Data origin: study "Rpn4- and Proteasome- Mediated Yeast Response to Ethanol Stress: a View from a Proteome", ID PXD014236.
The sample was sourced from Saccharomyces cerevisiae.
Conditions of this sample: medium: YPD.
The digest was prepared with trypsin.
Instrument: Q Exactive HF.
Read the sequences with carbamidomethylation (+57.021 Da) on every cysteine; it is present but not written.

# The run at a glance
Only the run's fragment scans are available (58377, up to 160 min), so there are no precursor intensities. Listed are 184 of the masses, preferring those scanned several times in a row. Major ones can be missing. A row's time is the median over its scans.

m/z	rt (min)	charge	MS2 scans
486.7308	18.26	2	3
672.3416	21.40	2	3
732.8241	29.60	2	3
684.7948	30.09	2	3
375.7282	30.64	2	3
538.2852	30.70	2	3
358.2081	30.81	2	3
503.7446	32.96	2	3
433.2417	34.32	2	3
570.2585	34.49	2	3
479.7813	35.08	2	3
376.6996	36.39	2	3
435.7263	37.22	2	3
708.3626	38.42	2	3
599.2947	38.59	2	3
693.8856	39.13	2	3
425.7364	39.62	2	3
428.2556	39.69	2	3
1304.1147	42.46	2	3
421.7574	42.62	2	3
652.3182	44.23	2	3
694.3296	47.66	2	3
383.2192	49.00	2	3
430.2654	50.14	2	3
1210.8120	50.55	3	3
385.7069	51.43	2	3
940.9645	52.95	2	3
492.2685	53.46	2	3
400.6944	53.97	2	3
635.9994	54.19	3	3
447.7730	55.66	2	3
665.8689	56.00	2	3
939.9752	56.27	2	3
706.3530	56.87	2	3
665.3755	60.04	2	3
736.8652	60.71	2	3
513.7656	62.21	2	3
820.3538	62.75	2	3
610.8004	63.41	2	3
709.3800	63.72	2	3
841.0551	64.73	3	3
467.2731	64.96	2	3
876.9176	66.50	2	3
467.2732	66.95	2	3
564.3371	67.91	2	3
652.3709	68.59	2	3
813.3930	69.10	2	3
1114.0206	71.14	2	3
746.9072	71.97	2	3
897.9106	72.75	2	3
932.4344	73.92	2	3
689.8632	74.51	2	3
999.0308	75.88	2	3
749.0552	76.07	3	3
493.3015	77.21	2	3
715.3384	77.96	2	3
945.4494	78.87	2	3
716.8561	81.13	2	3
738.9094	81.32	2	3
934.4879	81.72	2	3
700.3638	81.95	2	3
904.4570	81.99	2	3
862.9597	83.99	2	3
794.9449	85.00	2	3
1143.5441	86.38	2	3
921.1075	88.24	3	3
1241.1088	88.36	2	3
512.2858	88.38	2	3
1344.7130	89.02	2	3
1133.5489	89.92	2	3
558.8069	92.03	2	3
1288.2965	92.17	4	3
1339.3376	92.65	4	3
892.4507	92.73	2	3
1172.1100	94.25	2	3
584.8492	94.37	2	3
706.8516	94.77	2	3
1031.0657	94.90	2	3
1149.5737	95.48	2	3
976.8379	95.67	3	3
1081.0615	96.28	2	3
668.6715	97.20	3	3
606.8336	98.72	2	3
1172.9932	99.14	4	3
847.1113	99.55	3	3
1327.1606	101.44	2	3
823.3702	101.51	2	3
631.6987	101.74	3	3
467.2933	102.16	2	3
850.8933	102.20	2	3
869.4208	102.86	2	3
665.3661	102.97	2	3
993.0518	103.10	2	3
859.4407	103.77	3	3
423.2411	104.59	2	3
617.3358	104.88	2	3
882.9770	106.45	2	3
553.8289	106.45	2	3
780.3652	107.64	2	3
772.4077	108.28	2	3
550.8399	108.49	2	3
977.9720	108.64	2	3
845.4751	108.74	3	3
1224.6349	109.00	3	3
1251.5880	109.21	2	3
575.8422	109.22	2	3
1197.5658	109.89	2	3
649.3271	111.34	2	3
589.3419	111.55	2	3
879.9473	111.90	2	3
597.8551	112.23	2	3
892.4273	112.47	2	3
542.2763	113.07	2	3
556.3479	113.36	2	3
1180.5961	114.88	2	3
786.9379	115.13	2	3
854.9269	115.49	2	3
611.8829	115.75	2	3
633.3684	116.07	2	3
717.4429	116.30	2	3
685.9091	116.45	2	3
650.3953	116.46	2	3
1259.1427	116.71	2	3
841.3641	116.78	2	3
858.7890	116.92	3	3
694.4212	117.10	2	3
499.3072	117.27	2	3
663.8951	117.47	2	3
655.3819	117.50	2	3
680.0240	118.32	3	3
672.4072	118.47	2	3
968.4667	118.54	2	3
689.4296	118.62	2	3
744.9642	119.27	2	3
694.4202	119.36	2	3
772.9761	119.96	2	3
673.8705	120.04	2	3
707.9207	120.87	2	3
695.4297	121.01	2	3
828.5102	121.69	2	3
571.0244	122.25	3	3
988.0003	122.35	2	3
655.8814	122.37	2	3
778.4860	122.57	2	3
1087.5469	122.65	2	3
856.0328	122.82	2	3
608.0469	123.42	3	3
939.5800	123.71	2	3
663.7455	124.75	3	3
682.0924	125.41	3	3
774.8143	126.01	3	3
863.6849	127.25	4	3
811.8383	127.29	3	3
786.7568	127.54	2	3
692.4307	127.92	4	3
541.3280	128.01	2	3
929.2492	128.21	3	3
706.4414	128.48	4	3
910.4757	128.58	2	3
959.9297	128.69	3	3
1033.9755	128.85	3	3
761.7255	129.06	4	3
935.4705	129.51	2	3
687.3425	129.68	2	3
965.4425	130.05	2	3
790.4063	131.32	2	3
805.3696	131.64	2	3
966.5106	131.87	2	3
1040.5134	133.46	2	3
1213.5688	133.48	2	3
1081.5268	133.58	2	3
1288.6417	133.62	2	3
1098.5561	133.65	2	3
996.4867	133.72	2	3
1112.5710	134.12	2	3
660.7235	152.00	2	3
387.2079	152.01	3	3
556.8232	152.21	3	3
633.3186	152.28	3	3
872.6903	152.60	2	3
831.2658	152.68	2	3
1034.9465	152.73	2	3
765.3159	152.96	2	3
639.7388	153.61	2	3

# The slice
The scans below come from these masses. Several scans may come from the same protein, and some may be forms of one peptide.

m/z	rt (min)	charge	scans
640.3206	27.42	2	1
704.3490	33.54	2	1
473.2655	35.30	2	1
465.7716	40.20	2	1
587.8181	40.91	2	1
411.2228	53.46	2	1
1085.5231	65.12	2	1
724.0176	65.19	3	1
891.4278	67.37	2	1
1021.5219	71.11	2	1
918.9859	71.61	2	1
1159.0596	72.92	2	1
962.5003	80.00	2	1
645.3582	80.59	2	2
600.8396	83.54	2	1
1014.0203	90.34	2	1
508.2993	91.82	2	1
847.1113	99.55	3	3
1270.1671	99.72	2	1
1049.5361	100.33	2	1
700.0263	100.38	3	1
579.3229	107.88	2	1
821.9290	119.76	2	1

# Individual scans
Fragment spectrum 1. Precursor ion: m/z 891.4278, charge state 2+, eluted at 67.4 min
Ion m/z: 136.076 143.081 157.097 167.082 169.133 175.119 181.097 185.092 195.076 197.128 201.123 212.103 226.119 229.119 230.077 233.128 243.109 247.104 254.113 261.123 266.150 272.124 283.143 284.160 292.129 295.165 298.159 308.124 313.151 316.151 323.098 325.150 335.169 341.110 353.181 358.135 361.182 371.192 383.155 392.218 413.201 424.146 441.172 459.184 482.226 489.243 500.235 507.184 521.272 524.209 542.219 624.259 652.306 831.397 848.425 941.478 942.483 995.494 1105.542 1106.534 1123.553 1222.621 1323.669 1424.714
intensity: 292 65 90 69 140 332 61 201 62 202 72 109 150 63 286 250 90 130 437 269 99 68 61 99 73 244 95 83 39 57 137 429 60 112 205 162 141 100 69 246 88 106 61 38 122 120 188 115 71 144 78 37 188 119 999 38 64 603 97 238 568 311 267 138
Peptide candidates:
  DNQTTVQFPVYQGER, confident
Assignments: {"136.076": "immonium Y", "169.133": "internal PV-CO", "175.119": "y1", "197.128": "internal PV", "201.123": "internal TV", "230.077": "b2", "243.109": "internal NQ", "292.129": "internal YQ", "341.110": "b3-NH3", "358.135": "b3", "361.182": "y3", "441.172": "b4-H2O", "459.184": "b4", "489.243": "y4", "542.219": "b5-H2O", "652.306": "y5", "831.397": "y7-NH3", "848.425": "y7", "995.494": "y8", "1105.542": "y9-H2O", "1106.534": "y9-NH3", "1123.553": "y9", "1222.621": "y10", "1323.669": "y11", "1424.714": "y12"}

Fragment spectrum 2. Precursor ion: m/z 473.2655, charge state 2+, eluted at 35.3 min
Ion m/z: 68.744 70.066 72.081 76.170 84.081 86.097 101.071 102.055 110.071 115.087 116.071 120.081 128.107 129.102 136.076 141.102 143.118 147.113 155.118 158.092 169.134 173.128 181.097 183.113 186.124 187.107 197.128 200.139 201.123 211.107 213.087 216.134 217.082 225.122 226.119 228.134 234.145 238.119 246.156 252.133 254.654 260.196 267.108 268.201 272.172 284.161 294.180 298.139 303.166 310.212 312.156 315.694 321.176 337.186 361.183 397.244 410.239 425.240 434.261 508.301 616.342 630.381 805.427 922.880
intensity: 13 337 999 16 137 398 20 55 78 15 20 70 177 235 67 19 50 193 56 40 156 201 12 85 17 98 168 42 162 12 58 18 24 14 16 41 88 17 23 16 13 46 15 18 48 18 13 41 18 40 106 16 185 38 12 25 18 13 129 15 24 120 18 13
Peptide candidates:
  VTDPVLSSK, confident
Assignments: {"70.066": "immonium P", "72.081": "immonium V", "84.081": "immonium K-NH3", "86.097": "immonium L/I", "129.102": "y1-H2O", "147.113": "y1", "169.134": "internal PV-CO", "173.128": "a2", "183.113": "b2-H2O", "197.128": "internal PV", "201.123": "b2", "213.087": "internal DP", "216.134": "y2-H2O", "217.082": "internal TD", "234.145": "y2", "298.139": "b3-H2O", "303.166": "y3-H2O", "310.212": "internal PVL", "312.156": "internal DPV", "315.694": "y6^2", "321.176": "y3", "397.244": "internal PVLS", "425.240": "internal DPVL", "434.261": "y4", "630.381": "y6"}

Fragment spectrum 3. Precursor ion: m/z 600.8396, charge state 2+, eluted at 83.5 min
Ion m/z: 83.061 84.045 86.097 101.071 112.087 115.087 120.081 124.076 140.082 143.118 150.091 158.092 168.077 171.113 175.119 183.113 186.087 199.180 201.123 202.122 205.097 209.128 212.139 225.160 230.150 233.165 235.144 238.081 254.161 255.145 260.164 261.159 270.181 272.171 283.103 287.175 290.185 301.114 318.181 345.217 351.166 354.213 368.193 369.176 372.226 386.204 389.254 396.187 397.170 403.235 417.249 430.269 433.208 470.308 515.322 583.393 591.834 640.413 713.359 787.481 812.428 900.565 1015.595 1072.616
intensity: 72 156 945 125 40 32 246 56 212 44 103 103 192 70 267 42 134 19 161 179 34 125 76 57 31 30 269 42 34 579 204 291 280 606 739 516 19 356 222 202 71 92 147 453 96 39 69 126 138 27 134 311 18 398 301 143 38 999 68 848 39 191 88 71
Peptide candidates:
  QGDIFGIVVPR, confident
Assignments: {"84.045": "immonium Q-NH3", "86.097": "immonium L/I", "101.071": "a1", "112.087": "immonium R-NH3", "120.081": "immonium F", "143.118": "internal GI-CO", "158.092": "a2", "168.077": "b2-H2O", "171.113": "internal GI", "175.119": "y1", "186.087": "b2", "205.097": "internal FG", "233.165": "internal IF-CO", "254.161": "y2-H2O", "255.145": "y2-NH3", "261.159": "internal IF", "270.181": "internal GIV", "272.171": "y2", "283.103": "b3-H2O", "301.114": "b3", "318.181": "internal IFG", "354.213": "y3-NH3", "396.187": "b4-H2O", "397.170": "b4-NH3", "417.249": "internal FGIV", "433.208": "internal GDIF", "470.308": "y4", "583.393": "y5", "591.834": "precursor-H2O^2", "640.413": "y6", "713.359": "b7-H2O", "787.481": "y7", "812.428": "b8-H2O", "900.565": "y8", "1015.595": "y9", "1072.616": "y10"}

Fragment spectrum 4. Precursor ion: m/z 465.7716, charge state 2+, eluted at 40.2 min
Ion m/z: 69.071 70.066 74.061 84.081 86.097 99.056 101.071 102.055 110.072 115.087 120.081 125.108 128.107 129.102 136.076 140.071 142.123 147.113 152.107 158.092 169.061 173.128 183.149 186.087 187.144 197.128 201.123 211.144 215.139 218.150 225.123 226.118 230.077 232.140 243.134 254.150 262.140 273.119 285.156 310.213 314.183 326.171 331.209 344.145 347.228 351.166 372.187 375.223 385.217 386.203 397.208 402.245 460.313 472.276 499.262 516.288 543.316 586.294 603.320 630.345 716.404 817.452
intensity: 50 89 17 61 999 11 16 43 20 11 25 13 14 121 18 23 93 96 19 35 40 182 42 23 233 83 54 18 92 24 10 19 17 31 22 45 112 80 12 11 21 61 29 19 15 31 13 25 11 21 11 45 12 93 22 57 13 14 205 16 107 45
Peptide candidates:
  ITISNAVGR, confident
Assignments: {"74.061": "immonium T", "86.097": "immonium L/I", "158.092": "y1-NH3", "173.128": "internal IS-CO", "186.087": "internal NA", "187.144": "a2", "197.128": "b2-H2O", "201.123": "internal IS", "215.139": "b2", "232.140": "y2", "273.119": "internal SNA", "285.156": "internal NAV", "310.213": "b3-H2O", "314.183": "y3-NH3", "331.209": "y3", "372.187": "internal SNAV", "385.217": "y4-NH3", "386.203": "internal ISNA", "402.245": "y4", "499.262": "y5-NH3", "516.288": "y5", "586.294": "y6-NH3", "603.320": "y6", "716.404": "y7", "817.452": "y8"}

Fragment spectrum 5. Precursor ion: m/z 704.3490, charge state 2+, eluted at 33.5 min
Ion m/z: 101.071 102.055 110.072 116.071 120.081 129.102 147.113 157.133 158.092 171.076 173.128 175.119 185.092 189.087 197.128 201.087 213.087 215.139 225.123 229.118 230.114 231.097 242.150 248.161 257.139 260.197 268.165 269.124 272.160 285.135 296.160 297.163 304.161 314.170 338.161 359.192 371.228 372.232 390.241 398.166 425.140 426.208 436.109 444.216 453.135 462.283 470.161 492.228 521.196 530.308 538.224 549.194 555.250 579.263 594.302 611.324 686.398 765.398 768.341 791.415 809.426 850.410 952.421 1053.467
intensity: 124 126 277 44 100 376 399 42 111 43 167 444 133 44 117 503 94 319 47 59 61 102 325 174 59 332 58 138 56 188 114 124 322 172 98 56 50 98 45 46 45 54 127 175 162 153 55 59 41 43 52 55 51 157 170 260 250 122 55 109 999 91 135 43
Peptide candidates:
  GAILTGQSTSDETK, confident
Assignments: {"101.071": "a2", "102.055": "immonium E", "129.102": "y1-H2O", "147.113": "y1", "242.150": "b3", "248.161": "y2", "359.192": "y3-H2O", "492.228": "y4", "579.263": "y5", "952.421": "y9", "1053.467": "y10"}

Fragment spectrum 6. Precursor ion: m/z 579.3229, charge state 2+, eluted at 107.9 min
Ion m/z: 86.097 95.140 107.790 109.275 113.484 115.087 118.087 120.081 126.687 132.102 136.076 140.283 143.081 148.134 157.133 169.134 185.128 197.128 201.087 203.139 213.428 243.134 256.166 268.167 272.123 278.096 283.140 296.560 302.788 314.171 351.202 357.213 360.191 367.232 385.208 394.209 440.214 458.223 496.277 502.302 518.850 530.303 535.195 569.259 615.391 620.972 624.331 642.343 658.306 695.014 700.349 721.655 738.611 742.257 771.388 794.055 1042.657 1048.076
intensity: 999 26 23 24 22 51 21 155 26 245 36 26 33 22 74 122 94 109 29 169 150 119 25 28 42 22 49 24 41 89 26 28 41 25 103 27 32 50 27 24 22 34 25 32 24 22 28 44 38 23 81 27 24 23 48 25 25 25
Peptide candidates:
  IEAALSDALAAL, confident
Assignments: {"86.097": "immonium L/I", "115.087": "internal AA-CO", "132.102": "y1", "143.081": "internal AA", "185.128": "y2-H2O", "201.087": "internal EA", "203.139": "y2", "243.134": "b2", "256.166": "y3-H2O", "272.123": "internal EAA", "314.171": "b3", "357.213": "a4", "385.208": "b4", "642.343": "y7-H2O", "700.349": "b7", "771.388": "b8"}

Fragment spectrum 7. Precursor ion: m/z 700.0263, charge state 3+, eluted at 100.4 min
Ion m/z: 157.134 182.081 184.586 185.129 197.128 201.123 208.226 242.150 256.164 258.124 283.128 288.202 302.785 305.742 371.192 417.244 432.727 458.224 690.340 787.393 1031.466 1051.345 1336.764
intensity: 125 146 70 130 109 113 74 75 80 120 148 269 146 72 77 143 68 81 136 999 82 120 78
Peptide candidates:
  ALSDALAALQIEDPSADELR, probable
Assignments: {"157.134": "a2", "185.129": "b2", "201.123": "internal LS", "242.150": "internal LQ", "256.164": "internal ALA", "258.124": "y4-NH3^2", "288.202": "y2", "371.192": "internal QIE", "417.244": "y3", "458.224": "b5", "690.340": "y6", "787.393": "y7", "1031.466": "y9"}

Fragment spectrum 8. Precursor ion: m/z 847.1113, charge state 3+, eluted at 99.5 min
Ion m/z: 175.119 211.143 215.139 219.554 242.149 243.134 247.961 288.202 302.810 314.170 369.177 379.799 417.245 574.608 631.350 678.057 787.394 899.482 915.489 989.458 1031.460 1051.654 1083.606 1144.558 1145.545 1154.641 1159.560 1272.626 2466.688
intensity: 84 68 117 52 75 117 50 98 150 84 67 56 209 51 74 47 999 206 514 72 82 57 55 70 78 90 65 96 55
Relative to scan 7, the neutral mass is about 441.26 Da heavier. Shared peaks include that scan's y2, y3, y7 and y9. Shifted by that mass: scan 7's b5 to 899.482 (b9 here).
Peptide candidates:
  KIEAALSDALAALQIEDPSADELR, probable
Assignments: {"175.119": "y1", "215.139": "internal IE-CO", "242.149": "internal LQ", "243.134": "internal IE", "288.202": "y2", "314.170": "internal IEA", "417.245": "y3", "787.394": "y7", "899.482": "b9", "1031.460": "y9", "1083.606": "b11", "1154.641": "b12"}

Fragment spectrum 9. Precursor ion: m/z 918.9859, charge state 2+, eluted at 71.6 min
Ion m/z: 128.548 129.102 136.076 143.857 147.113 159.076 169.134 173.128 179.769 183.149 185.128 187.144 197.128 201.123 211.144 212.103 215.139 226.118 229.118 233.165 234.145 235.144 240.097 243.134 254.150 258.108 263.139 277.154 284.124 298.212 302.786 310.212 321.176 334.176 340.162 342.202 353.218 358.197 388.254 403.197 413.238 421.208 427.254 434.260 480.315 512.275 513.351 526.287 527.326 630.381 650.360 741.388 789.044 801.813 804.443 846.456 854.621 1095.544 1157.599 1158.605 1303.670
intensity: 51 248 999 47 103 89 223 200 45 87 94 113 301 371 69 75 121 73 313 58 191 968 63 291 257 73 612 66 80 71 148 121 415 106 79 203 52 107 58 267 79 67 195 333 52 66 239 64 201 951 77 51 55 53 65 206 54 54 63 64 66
Against scan 2, the neutral mass is about 891.44 Da heavier. Recurring here: scan 2's y1, y2, y3, y4 and y6.
Peptide candidates:
  YVASIEQTVTDPVLSSK, confident
Assignments: {"129.102": "y1-H2O", "136.076": "immonium Y", "147.113": "y1", "159.076": "internal AS", "169.134": "internal PV-CO", "173.128": "internal SI-CO", "197.128": "internal PV", "201.123": "internal SI", "215.139": "internal IE-CO", "234.145": "y2", "235.144": "a2", "240.097": "internal EQ-H2O", "243.134": "internal IE", "258.108": "internal EQ", "263.139": "b2", "310.212": "internal PVL", "321.176": "y3", "334.176": "b3", "403.197": "b4-H2O", "421.208": "b4", "434.260": "y4", "630.381": "y6", "846.456": "y8", "1157.599": "y11-NH3", "1158.605": "y11-NH3 M+1", "1303.670": "y12"}

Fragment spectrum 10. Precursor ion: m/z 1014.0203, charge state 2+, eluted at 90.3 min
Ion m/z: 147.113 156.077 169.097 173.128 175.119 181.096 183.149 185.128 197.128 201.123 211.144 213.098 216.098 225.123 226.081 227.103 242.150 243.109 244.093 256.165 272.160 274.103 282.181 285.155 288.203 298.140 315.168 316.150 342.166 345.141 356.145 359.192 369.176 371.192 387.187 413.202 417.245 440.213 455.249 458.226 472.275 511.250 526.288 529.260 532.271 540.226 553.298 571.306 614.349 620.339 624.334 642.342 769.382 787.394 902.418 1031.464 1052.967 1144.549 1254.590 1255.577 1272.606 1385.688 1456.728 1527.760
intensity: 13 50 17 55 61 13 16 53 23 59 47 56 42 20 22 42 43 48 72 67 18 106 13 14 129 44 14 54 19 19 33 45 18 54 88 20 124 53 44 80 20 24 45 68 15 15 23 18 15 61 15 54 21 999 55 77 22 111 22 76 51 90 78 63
Against scan 7, this peptide measures about 71.03 Da lighter. Shared peaks include scan 7's y2, y3, y7 and y9. Moved by the same mass: that scan's b5 to 387.187 (b4 here).
Peptide candidates:
  LSDALAALQIEDPSADELR, confident
Assignments: {"173.128": "a2", "175.119": "y1", "185.128": "internal AL", "201.123": "b2", "242.150": "internal LQ", "256.165": "internal ALA", "274.103": "internal SDA", "288.203": "y2", "298.140": "b3-H2O", "316.150": "b3", "359.192": "a4", "369.176": "b4-H2O", "371.192": "internal QIE", "387.187": "b4", "417.245": "y3", "532.271": "y4", "553.298": "b6-H2O", "571.306": "b6", "614.349": "a7", "624.334": "b7-H2O", "642.342": "b7", "769.382": "y7-H2O", "787.394": "y7", "902.418": "y8", "1031.464": "y9", "1144.549": "y10", "1254.590": "y11-H2O", "1255.577": "y11-NH3", "1272.606": "y11", "1385.688": "y12", "1456.728": "y13", "1527.760": "y14"}

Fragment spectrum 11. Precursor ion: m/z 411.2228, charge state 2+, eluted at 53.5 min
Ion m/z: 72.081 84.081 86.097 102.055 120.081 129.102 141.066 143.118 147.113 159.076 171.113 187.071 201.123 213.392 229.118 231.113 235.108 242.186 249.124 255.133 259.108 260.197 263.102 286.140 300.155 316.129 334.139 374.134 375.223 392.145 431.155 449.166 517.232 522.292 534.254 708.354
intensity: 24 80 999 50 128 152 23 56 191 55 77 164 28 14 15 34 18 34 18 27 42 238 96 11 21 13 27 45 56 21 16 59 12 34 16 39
Peptide candidates:
  LGEFDLK, confident
Assignments: {"84.081": "immonium K-NH3", "86.097": "immonium L/I", "102.055": "immonium E", "120.081": "immonium F", "129.102": "y1-H2O", "143.118": "a2", "147.113": "y1", "159.076": "internal GE-CO", "171.113": "b2", "187.071": "internal GE", "201.123": "internal DL-CO", "229.118": "internal DL", "235.108": "internal FD-CO", "242.186": "y2-H2O", "260.197": "y2", "263.102": "internal FD", "300.155": "b3", "316.129": "internal GEF-H2O", "334.139": "internal GEF", "374.134": "internal EFD-H2O", "375.223": "y3", "392.145": "internal EFD", "449.166": "internal GEFD", "522.292": "y4", "708.354": "y6"}

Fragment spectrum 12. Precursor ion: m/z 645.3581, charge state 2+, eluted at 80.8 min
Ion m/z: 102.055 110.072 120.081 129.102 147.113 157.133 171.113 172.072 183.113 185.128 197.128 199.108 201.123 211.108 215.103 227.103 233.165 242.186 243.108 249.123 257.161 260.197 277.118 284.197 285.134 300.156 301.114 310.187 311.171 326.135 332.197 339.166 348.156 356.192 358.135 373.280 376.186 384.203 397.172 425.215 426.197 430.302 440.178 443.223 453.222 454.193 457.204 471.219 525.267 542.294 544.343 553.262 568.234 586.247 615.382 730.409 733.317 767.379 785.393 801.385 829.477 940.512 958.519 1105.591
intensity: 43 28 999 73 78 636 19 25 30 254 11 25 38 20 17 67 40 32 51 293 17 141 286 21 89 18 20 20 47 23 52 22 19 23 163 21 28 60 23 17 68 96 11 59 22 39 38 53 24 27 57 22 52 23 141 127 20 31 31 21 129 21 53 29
Peptide candidates:
  AIFEVDANGILK, confident
Assignments: {"102.055": "immonium E", "120.081": "immonium F", "129.102": "y1-H2O", "147.113": "y1", "157.133": "a2", "171.113": "internal GI", "172.072": "internal NG", "185.128": "b2", "215.103": "internal VD", "242.186": "y2-H2O", "243.108": "internal ANG", "249.123": "internal FE-CO", "260.197": "y2", "277.118": "internal FE", "284.197": "internal GIL", "301.114": "internal DAN", "332.197": "b3", "356.192": "internal ANGI", "358.135": "internal DANG", "373.280": "y3", "376.186": "internal FEV", "430.302": "y4", "542.294": "b5-H2O", "544.343": "y5", "615.382": "y6", "730.409": "y7", "829.477": "y8", "940.512": "y9-H2O", "958.519": "y9", "1105.591": "y10"}

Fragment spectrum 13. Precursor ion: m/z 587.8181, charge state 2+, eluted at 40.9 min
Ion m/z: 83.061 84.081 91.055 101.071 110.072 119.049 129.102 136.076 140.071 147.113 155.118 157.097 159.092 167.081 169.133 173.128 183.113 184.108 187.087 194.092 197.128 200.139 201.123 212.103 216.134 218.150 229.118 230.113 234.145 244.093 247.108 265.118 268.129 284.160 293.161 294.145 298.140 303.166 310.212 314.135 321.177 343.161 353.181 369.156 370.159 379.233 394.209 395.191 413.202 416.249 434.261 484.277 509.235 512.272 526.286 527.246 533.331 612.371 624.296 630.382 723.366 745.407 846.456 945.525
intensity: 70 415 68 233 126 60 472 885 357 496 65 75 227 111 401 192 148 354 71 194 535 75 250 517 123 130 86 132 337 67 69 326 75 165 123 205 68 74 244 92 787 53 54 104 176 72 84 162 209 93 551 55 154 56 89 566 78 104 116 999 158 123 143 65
Compared with scan 2, this peptide measures about 229.11 Da heavier. Shared peaks include scan 2's y1, y2, y3, y4 and y6.
Peptide candidates:
  QTVTDPVLSSK, confident
Assignments: {"84.081": "immonium K-NH3", "101.071": "a1", "129.102": "y1-H2O", "147.113": "y1", "169.133": "internal PV-CO", "173.128": "internal TV-CO", "183.113": "internal TV-H2O", "197.128": "internal PV", "201.123": "internal TV", "212.103": "b2-H2O", "216.134": "y2-H2O", "230.113": "b2", "234.145": "y2", "303.166": "y3-H2O", "310.212": "internal PVL", "314.135": "internal TDP", "321.177": "y3", "413.202": "b4-NH3", "416.249": "y4-H2O", "434.261": "y4", "484.277": "internal PVLSS", "527.246": "b5-H2O", "533.331": "y5", "612.371": "y6-H2O", "624.296": "b6-H2O", "630.382": "y6", "723.366": "b7-H2O", "745.407": "y7", "846.456": "y8", "945.525": "y9"}

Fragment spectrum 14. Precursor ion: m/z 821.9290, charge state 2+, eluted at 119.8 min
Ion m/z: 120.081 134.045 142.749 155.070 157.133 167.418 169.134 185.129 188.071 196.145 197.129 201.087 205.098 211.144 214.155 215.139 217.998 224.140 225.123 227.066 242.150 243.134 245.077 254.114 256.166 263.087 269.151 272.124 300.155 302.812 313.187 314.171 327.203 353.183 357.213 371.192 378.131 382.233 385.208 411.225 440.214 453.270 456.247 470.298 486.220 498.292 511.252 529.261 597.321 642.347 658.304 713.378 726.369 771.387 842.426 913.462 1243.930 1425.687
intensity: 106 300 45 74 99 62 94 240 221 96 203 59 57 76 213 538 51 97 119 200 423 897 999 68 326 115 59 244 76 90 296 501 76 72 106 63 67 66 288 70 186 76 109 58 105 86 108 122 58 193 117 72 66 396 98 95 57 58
Compared with scan 6, the neutral mass is about 485.21 Da heavier. The peaks in common include scan 6's b2, b3, b4 and b8.
Peptide candidates:
  IEAALSDALAALQIED, probable
Assignments: {"134.045": "y1", "157.133": "internal AL-CO", "185.129": "internal AL", "201.087": "internal EA", "214.155": "internal LQ-CO", "215.139": "a2", "225.123": "b2-H2O", "242.150": "internal LQ", "243.134": "b2", "245.077": "y2-H2O", "254.114": "internal EAA-H2O", "256.166": "internal AAL", "263.087": "y2", "272.124": "internal EAA", "300.155": "internal DAL", "313.187": "internal ALQ", "314.171": "b3", "327.203": "internal ALAA", "353.183": "internal QIE-H2O", "357.213": "a4", "371.192": "internal QIE", "385.208": "b4", "470.298": "a5", "486.220": "y4-H2O", "498.292": "b5", "771.387": "b8"}

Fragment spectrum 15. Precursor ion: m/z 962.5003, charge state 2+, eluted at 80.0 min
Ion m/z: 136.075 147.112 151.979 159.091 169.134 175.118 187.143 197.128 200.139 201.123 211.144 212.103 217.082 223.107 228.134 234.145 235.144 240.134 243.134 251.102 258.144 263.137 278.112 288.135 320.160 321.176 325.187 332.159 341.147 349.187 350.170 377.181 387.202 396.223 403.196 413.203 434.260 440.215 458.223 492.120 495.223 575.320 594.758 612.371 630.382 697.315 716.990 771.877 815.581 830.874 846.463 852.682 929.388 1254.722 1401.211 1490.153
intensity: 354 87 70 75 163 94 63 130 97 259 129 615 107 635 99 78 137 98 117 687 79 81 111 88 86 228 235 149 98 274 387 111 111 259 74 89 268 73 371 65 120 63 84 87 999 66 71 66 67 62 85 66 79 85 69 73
Compared with scan 9, this peptide measures about 87.03 Da heavier. Shared peaks include that scan's y1, y2, y3, y4, y6 and y8. Moved by the same mass: that scan's b2 to 350.170 (b3 here).
Peptide candidates:
  SYVASIEQTVTDPVLSSK, probable
Assignments: {"136.075": "immonium Y", "147.112": "y1", "169.134": "internal PV-CO", "197.128": "internal PV", "201.123": "internal SI", "217.082": "internal TD", "223.107": "a2", "234.145": "y2", "235.144": "internal YV-CO", "240.134": "internal VAS-H2O", "243.134": "internal IE", "251.102": "b2", "258.144": "internal VAS", "263.137": "internal YV", "321.176": "y3", "332.159": "b3-H2O", "350.170": "b3", "403.196": "b4-H2O", "413.203": "internal VTDP", "434.260": "y4", "458.223": "internal SIEQ", "612.371": "y6-H2O", "630.382": "y6", "846.463": "y8"}

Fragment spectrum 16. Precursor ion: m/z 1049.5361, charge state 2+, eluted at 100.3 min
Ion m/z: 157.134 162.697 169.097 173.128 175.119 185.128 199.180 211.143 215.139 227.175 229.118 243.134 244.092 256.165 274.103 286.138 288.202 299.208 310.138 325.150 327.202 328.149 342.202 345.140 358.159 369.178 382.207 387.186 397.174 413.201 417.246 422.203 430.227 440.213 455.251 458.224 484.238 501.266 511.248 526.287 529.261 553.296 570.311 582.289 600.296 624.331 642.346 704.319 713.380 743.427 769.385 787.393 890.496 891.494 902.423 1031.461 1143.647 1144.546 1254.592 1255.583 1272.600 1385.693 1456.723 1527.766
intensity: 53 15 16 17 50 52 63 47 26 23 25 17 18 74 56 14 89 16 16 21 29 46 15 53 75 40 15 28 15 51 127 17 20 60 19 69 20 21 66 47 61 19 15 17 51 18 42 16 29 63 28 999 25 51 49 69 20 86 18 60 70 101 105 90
The same neutral mass as scan 7, in a different charge state and at about the same time. Recurring here: that scan's b2, b5, y2, y3, y7 and y9.
Peptide candidates:
  ALSDALAALQIEDPSADELR, confident
Assignments: {"157.134": "a2", "175.119": "y1", "185.128": "b2", "215.139": "internal IE-CO", "243.134": "internal IE", "256.165": "internal ALA", "274.103": "internal SDA", "288.202": "y2", "327.202": "internal ALAA", "358.159": "internal IED", "369.178": "b4-H2O", "387.186": "b4", "417.246": "y3", "430.227": "a5", "440.213": "b5-H2O", "458.224": "b5", "553.296": "b6-H2O", "624.331": "b7-H2O", "642.346": "b7", "713.380": "b8", "769.385": "y7-H2O", "787.393": "y7", "902.423": "y8", "1031.461": "y9", "1144.546": "y10", "1254.592": "y11-H2O", "1255.583": "y11-NH3", "1272.600": "y11", "1385.693": "y12", "1456.723": "y13", "1527.766": "y14"}

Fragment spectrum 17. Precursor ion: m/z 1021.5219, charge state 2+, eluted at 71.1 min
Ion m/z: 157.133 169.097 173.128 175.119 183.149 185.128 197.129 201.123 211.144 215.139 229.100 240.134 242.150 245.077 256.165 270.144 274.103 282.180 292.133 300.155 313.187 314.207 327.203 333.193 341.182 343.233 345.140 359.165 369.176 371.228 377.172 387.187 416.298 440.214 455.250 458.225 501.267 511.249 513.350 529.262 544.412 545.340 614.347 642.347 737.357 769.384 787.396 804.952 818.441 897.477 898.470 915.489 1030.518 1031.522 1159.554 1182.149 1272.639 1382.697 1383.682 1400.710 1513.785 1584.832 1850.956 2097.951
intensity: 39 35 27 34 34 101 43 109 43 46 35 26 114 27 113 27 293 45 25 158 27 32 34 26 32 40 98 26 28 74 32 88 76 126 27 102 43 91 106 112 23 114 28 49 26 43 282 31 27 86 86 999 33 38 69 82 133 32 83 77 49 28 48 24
Peptide candidates:
  SDALAALQIEDPSADELRK, confident
Assignments: {"157.133": "internal AL-CO", "185.128": "internal AL", "242.150": "internal LQ", "245.077": "internal ED", "256.165": "internal ALA", "274.103": "b3", "300.155": "internal DAL", "313.187": "internal ALQ", "327.203": "internal ALAA", "369.176": "b4-H2O", "387.187": "b4", "416.298": "y3", "440.214": "b5-H2O", "458.225": "b5", "501.267": "a6", "511.249": "b6-H2O", "529.262": "b6", "545.340": "y4", "614.347": "a7", "642.347": "b7", "818.441": "y7", "897.477": "y8-H2O", "898.470": "y8-NH3", "915.489": "y8", "1030.518": "y9", "1031.522": "y9 M+1", "1159.554": "y10", "1272.639": "y11", "1383.682": "y12-NH3", "1400.710": "y12", "1513.785": "y13", "1584.832": "y14"}

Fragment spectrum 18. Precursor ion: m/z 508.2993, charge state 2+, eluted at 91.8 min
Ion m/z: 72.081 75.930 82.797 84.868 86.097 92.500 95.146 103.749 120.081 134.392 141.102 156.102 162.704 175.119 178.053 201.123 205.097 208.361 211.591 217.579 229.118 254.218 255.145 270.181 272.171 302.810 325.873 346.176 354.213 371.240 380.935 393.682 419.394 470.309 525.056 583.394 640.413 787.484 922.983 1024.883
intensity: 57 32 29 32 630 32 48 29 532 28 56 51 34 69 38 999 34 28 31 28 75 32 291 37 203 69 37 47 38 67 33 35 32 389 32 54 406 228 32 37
Relative to scan 3, this peptide measures about 185.08 Da lighter. The peaks in common include scan 3's y1, y2, y4, y5, y6 and y7.
Peptide candidates:
  DIFGIVVPR, confident
Assignments: {"72.081": "immonium V", "86.097": "immonium L/I", "120.081": "immonium F", "175.119": "y1", "201.123": "a2", "205.097": "internal FG", "229.118": "b2", "255.145": "y2-NH3", "270.181": "internal GIV", "272.171": "y2", "354.213": "y3-NH3", "371.240": "y3", "470.309": "y4", "583.394": "y5", "640.413": "y6", "787.484": "y7"}

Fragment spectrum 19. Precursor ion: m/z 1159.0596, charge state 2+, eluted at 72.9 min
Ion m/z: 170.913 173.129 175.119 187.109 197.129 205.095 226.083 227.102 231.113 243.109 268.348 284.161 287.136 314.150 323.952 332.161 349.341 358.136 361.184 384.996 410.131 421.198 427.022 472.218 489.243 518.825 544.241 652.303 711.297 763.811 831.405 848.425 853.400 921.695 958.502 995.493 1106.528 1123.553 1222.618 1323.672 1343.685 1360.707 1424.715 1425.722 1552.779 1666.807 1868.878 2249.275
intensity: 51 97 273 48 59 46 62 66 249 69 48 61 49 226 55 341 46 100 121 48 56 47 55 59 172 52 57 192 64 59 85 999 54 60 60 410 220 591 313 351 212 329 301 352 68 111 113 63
Compared with scan 1, this peptide measures about 535.26 Da heavier. Shared peaks include scan 1's y4, y5, y7, y8, y9, y10, y11 and y12.
Peptide candidates:
  FTTVSDNQTTVQFPVYQGER, confident
Assignments: {"175.119": "y1", "187.109": "internal VS", "197.129": "internal PV", "231.113": "b2-H2O", "243.109": "internal NQ", "287.136": "y2-NH3", "332.161": "b3-H2O", "358.136": "internal DNQ", "361.184": "y3", "472.218": "y4-NH3", "489.243": "y4", "652.303": "y5", "831.405": "y7-NH3", "848.425": "y7", "995.493": "y8", "1106.528": "y9-NH3", "1123.553": "y9", "1222.618": "y10", "1323.672": "y11", "1424.715": "y12", "1425.722": "y12 M+1", "1552.779": "y13", "1666.807": "y14", "1868.878": "y16"}

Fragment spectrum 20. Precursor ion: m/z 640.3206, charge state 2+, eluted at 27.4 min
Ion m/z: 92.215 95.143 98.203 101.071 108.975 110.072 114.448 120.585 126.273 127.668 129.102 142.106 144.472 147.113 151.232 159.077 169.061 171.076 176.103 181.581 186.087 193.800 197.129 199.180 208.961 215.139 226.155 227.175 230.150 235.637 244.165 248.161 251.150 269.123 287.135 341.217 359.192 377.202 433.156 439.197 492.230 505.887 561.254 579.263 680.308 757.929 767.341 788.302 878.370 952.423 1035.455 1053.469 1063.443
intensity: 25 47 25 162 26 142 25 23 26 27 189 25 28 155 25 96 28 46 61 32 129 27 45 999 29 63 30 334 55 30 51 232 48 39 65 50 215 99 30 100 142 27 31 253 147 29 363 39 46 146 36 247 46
Against scan 5, this peptide measures about 128.06 Da lighter. Shared peaks include that scan's y1, y2, y4, y5, y9 and y10.
Peptide candidates:
  ILTGQSTSDETK, confident
Assignments: {"101.071": "immonium Q", "129.102": "y1-H2O", "147.113": "y1", "159.077": "internal TG", "186.087": "internal GQ", "197.129": "internal LT-H2O", "199.180": "a2", "215.139": "internal LT", "227.175": "b2", "230.150": "y2-H2O", "248.161": "y2", "269.123": "internal TGQ-H2O", "287.135": "internal TGQ", "359.192": "y3-H2O", "377.202": "y3", "433.156": "internal TSDE", "439.197": "y8-H2O^2", "492.230": "y4", "561.254": "y5-H2O", "579.263": "y5", "680.308": "y6", "767.341": "y7", "878.370": "y8-NH3", "952.423": "y9", "1035.455": "y10-H2O", "1053.469": "y10"}

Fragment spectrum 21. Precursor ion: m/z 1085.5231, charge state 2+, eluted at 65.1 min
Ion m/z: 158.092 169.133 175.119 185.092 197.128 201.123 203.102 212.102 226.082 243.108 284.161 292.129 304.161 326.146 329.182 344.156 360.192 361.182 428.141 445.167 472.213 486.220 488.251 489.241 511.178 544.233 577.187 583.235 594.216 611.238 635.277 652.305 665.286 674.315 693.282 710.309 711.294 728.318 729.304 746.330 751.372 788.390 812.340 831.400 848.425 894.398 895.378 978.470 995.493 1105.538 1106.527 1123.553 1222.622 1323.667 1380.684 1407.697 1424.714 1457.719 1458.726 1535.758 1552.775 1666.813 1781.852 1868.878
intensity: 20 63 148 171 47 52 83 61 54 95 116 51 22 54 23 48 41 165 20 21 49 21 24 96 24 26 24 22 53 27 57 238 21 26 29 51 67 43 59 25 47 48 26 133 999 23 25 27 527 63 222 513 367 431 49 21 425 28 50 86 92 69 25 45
Relative to scan 19, this peptide measures about 147.07 Da lighter. Recurring here: that scan's y8, y9, y10, y11, y12, y13, y14 and y16.
Peptide candidates:
  TTVSDNQTTVQFPVYQGER, confident
Assignments: {"158.092": "y1-NH3", "169.133": "internal PV-CO", "175.119": "y1", "185.092": "b2-H2O", "197.128": "internal PV", "201.123": "internal TV", "203.102": "b2", "243.108": "internal NQ", "284.161": "b3-H2O", "292.129": "internal YQ", "304.161": "y2", "329.182": "internal TVQ", "344.156": "y3-NH3", "360.192": "internal PVY", "361.182": "y3", "445.167": "internal SDNQ", "472.213": "y4-NH3", "486.220": "b5-H2O", "488.251": "internal PVYQ", "489.241": "y4", "635.277": "y5-NH3", "652.305": "y5", "674.315": "internal PVYQGE", "728.318": "b7-H2O", "729.304": "b7-NH3", "746.330": "b7", "751.372": "y6", "831.400": "y7-NH3", "848.425": "y7", "978.470": "y8-NH3", "995.493": "y8", "1105.538": "y9-H2O", "1106.527": "y9-NH3", "1123.553": "y9", "1222.622": "y10", "1323.667": "y11", "1407.697": "y12-NH3", "1424.714": "y12", "1535.758": "y13-NH3", "1552.775": "y13", "1666.813": "y14", "1781.852": "y15", "1868.878": "y16"}

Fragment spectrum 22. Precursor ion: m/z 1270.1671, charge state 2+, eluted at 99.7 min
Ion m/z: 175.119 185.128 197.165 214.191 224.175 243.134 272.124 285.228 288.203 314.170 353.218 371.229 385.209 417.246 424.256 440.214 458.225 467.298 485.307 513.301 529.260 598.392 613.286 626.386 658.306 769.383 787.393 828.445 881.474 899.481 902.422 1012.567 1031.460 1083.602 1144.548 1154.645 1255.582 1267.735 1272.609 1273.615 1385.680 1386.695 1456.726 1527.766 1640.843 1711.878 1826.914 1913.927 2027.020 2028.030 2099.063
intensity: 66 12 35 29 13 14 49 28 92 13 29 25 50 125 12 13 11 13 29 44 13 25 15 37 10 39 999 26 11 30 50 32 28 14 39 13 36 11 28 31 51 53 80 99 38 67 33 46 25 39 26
Same neutral mass as scan 8, in a different charge state and at about the same time. Recurring here: that scan's b9, b11, b12, y1, y2, y3, y7 and y9.
Peptide candidates:
  KIEAALSDALAALQIEDPSADELR, confident
Assignments: {"175.119": "y1", "185.128": "internal AL", "214.191": "a2", "224.175": "b2-H2O", "243.134": "internal IE", "272.124": "internal EAA", "288.203": "y2", "314.170": "internal IEA", "353.218": "b3-H2O", "371.229": "b3", "385.209": "internal IEAA", "417.246": "y3", "424.256": "b4-H2O", "485.307": "a5", "513.301": "b5", "598.392": "a6", "613.286": "internal PSADEL", "626.386": "b6", "769.383": "y7-H2O", "787.393": "y7", "828.445": "b8", "881.474": "b9-H2O", "899.481": "b9", "902.422": "y8", "1012.567": "b10", "1031.460": "y9", "1083.602": "b11", "1144.548": "y10", "1154.645": "b12", "1255.582": "y11-NH3", "1267.735": "b13", "1272.609": "y11", "1273.615": "y11 M+1", "1385.680": "y12", "1386.695": "y12 M+1", "1456.726": "y13", "1527.766": "y14", "1640.843": "y15", "1711.878": "y16", "1826.914": "y17", "1913.927": "y18", "2027.020": "y19", "2028.030": "y19 M+1"}

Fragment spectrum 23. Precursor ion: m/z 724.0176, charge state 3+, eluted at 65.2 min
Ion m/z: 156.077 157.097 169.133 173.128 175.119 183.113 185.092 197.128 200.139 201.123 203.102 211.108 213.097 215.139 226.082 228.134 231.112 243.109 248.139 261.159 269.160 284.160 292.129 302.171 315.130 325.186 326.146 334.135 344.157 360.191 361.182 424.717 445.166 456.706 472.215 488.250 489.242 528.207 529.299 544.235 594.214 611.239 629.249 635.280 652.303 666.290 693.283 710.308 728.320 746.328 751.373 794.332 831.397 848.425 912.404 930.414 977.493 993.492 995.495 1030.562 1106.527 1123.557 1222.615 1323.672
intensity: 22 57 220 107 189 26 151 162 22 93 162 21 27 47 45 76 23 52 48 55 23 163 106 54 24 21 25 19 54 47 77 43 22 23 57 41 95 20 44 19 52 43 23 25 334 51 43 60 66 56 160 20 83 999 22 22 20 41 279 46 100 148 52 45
The same neutral mass as scan 21, at another charge and at about the same time. Shared peaks include scan 21's y4, y5, y6, y7, y8, y9, y10 and y11.
Peptide candidates:
  TTVSDNQTTVQFPVYQGER, confident
Assignments: {"169.133": "internal PV-CO", "173.128": "internal TV-CO", "175.119": "y1", "183.113": "internal TV-H2O", "185.092": "b2-H2O", "197.128": "internal PV", "200.139": "internal VQ-CO", "201.123": "internal TV", "203.102": "b2", "228.134": "internal VQ", "243.109": "internal NQ", "284.160": "b3-H2O", "292.129": "internal YQ", "302.171": "b3", "315.130": "internal QGE", "344.157": "y3-NH3", "360.191": "internal PVY", "361.182": "y3", "424.717": "y7^2", "445.166": "internal SDNQ", "472.215": "y4-NH3", "488.250": "internal PVYQ", "489.242": "y4", "635.280": "y5-NH3", "652.303": "y5", "728.320": "b7-H2O", "746.328": "b7", "751.373": "y6", "831.397": "y7-NH3", "848.425": "y7", "930.414": "b9-H2O", "995.495": "y8", "1106.527": "y9-NH3", "1123.557": "y9", "1222.615": "y10", "1323.672": "y11"}

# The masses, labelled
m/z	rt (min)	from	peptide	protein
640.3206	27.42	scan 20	ILTGQSTSDETK	SSB2 (or a close relative)
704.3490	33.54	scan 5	GAILTGQSTSDETK	SSB2 (or a close relative)
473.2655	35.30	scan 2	VTDPVLSSK	SSB2 (or a close relative)
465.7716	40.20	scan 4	ITISNAVGR	SSB2 (or a close relative)
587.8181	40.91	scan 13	QTVTDPVLSSK	SSB2 (or a close relative)
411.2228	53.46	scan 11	LGEFDLK	SSB2 (or a close relative)
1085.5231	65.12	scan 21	TTVSDNQTTVQFPVYQGER	SSB2
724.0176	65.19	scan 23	TTVSDNQTTVQFPVYQGER	SSB2
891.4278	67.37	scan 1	DNQTTVQFPVYQGER	SSB2 (or a close relative)
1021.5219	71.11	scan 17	SDALAALQIEDPSADELRK	SSB2 (or a close relative)
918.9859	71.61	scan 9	YVASIEQTVTDPVLSSK	SSB2 (or a close relative)
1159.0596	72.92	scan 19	FTTVSDNQTTVQFPVYQGER	SSB2
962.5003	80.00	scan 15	SYVASIEQTVTDPVLSSK	SSB2 (or a close relative)
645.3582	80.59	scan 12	AIFEVDANGILK	SSB2 (or a close relative)
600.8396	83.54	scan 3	QGDIFGIVVPR	SSB2
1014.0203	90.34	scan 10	LSDALAALQIEDPSADELR	SSB2 (or a close relative)
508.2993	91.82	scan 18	DIFGIVVPR	SSB2
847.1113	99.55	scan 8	KIEAALSDALAALQIEDPSADELR	SSB2 (or a close relative)
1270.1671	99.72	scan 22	KIEAALSDALAALQIEDPSADELR	SSB2 (or a close relative)
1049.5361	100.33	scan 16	ALSDALAALQIEDPSADELR	SSB2 (or a close relative)
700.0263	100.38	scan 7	ALSDALAALQIEDPSADELR	SSB2 (or a close relative)
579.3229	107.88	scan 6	IEAALSDALAAL	SSB2 (or a close relative)
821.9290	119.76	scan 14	IEAALSDALAALQIED	SSB2 (or a close relative)

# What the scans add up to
- Scans 1, 2, 3, 4, 5, 6, 7, 8, 9, 10, 11, 12, 13, 14, 15, 16, 17, 18, 19, 20, 21, 22 and 23: 20 peptides of Ribosome-associated molecular chaperone SSB2 (SSB2, P40150). These scans cover residues 380-393, 410-420, 432-451, 460-466, 480-491, 505-513, 548-565 and 573-597 of its 613 residues. 16 of the peptides could also come from a close relative.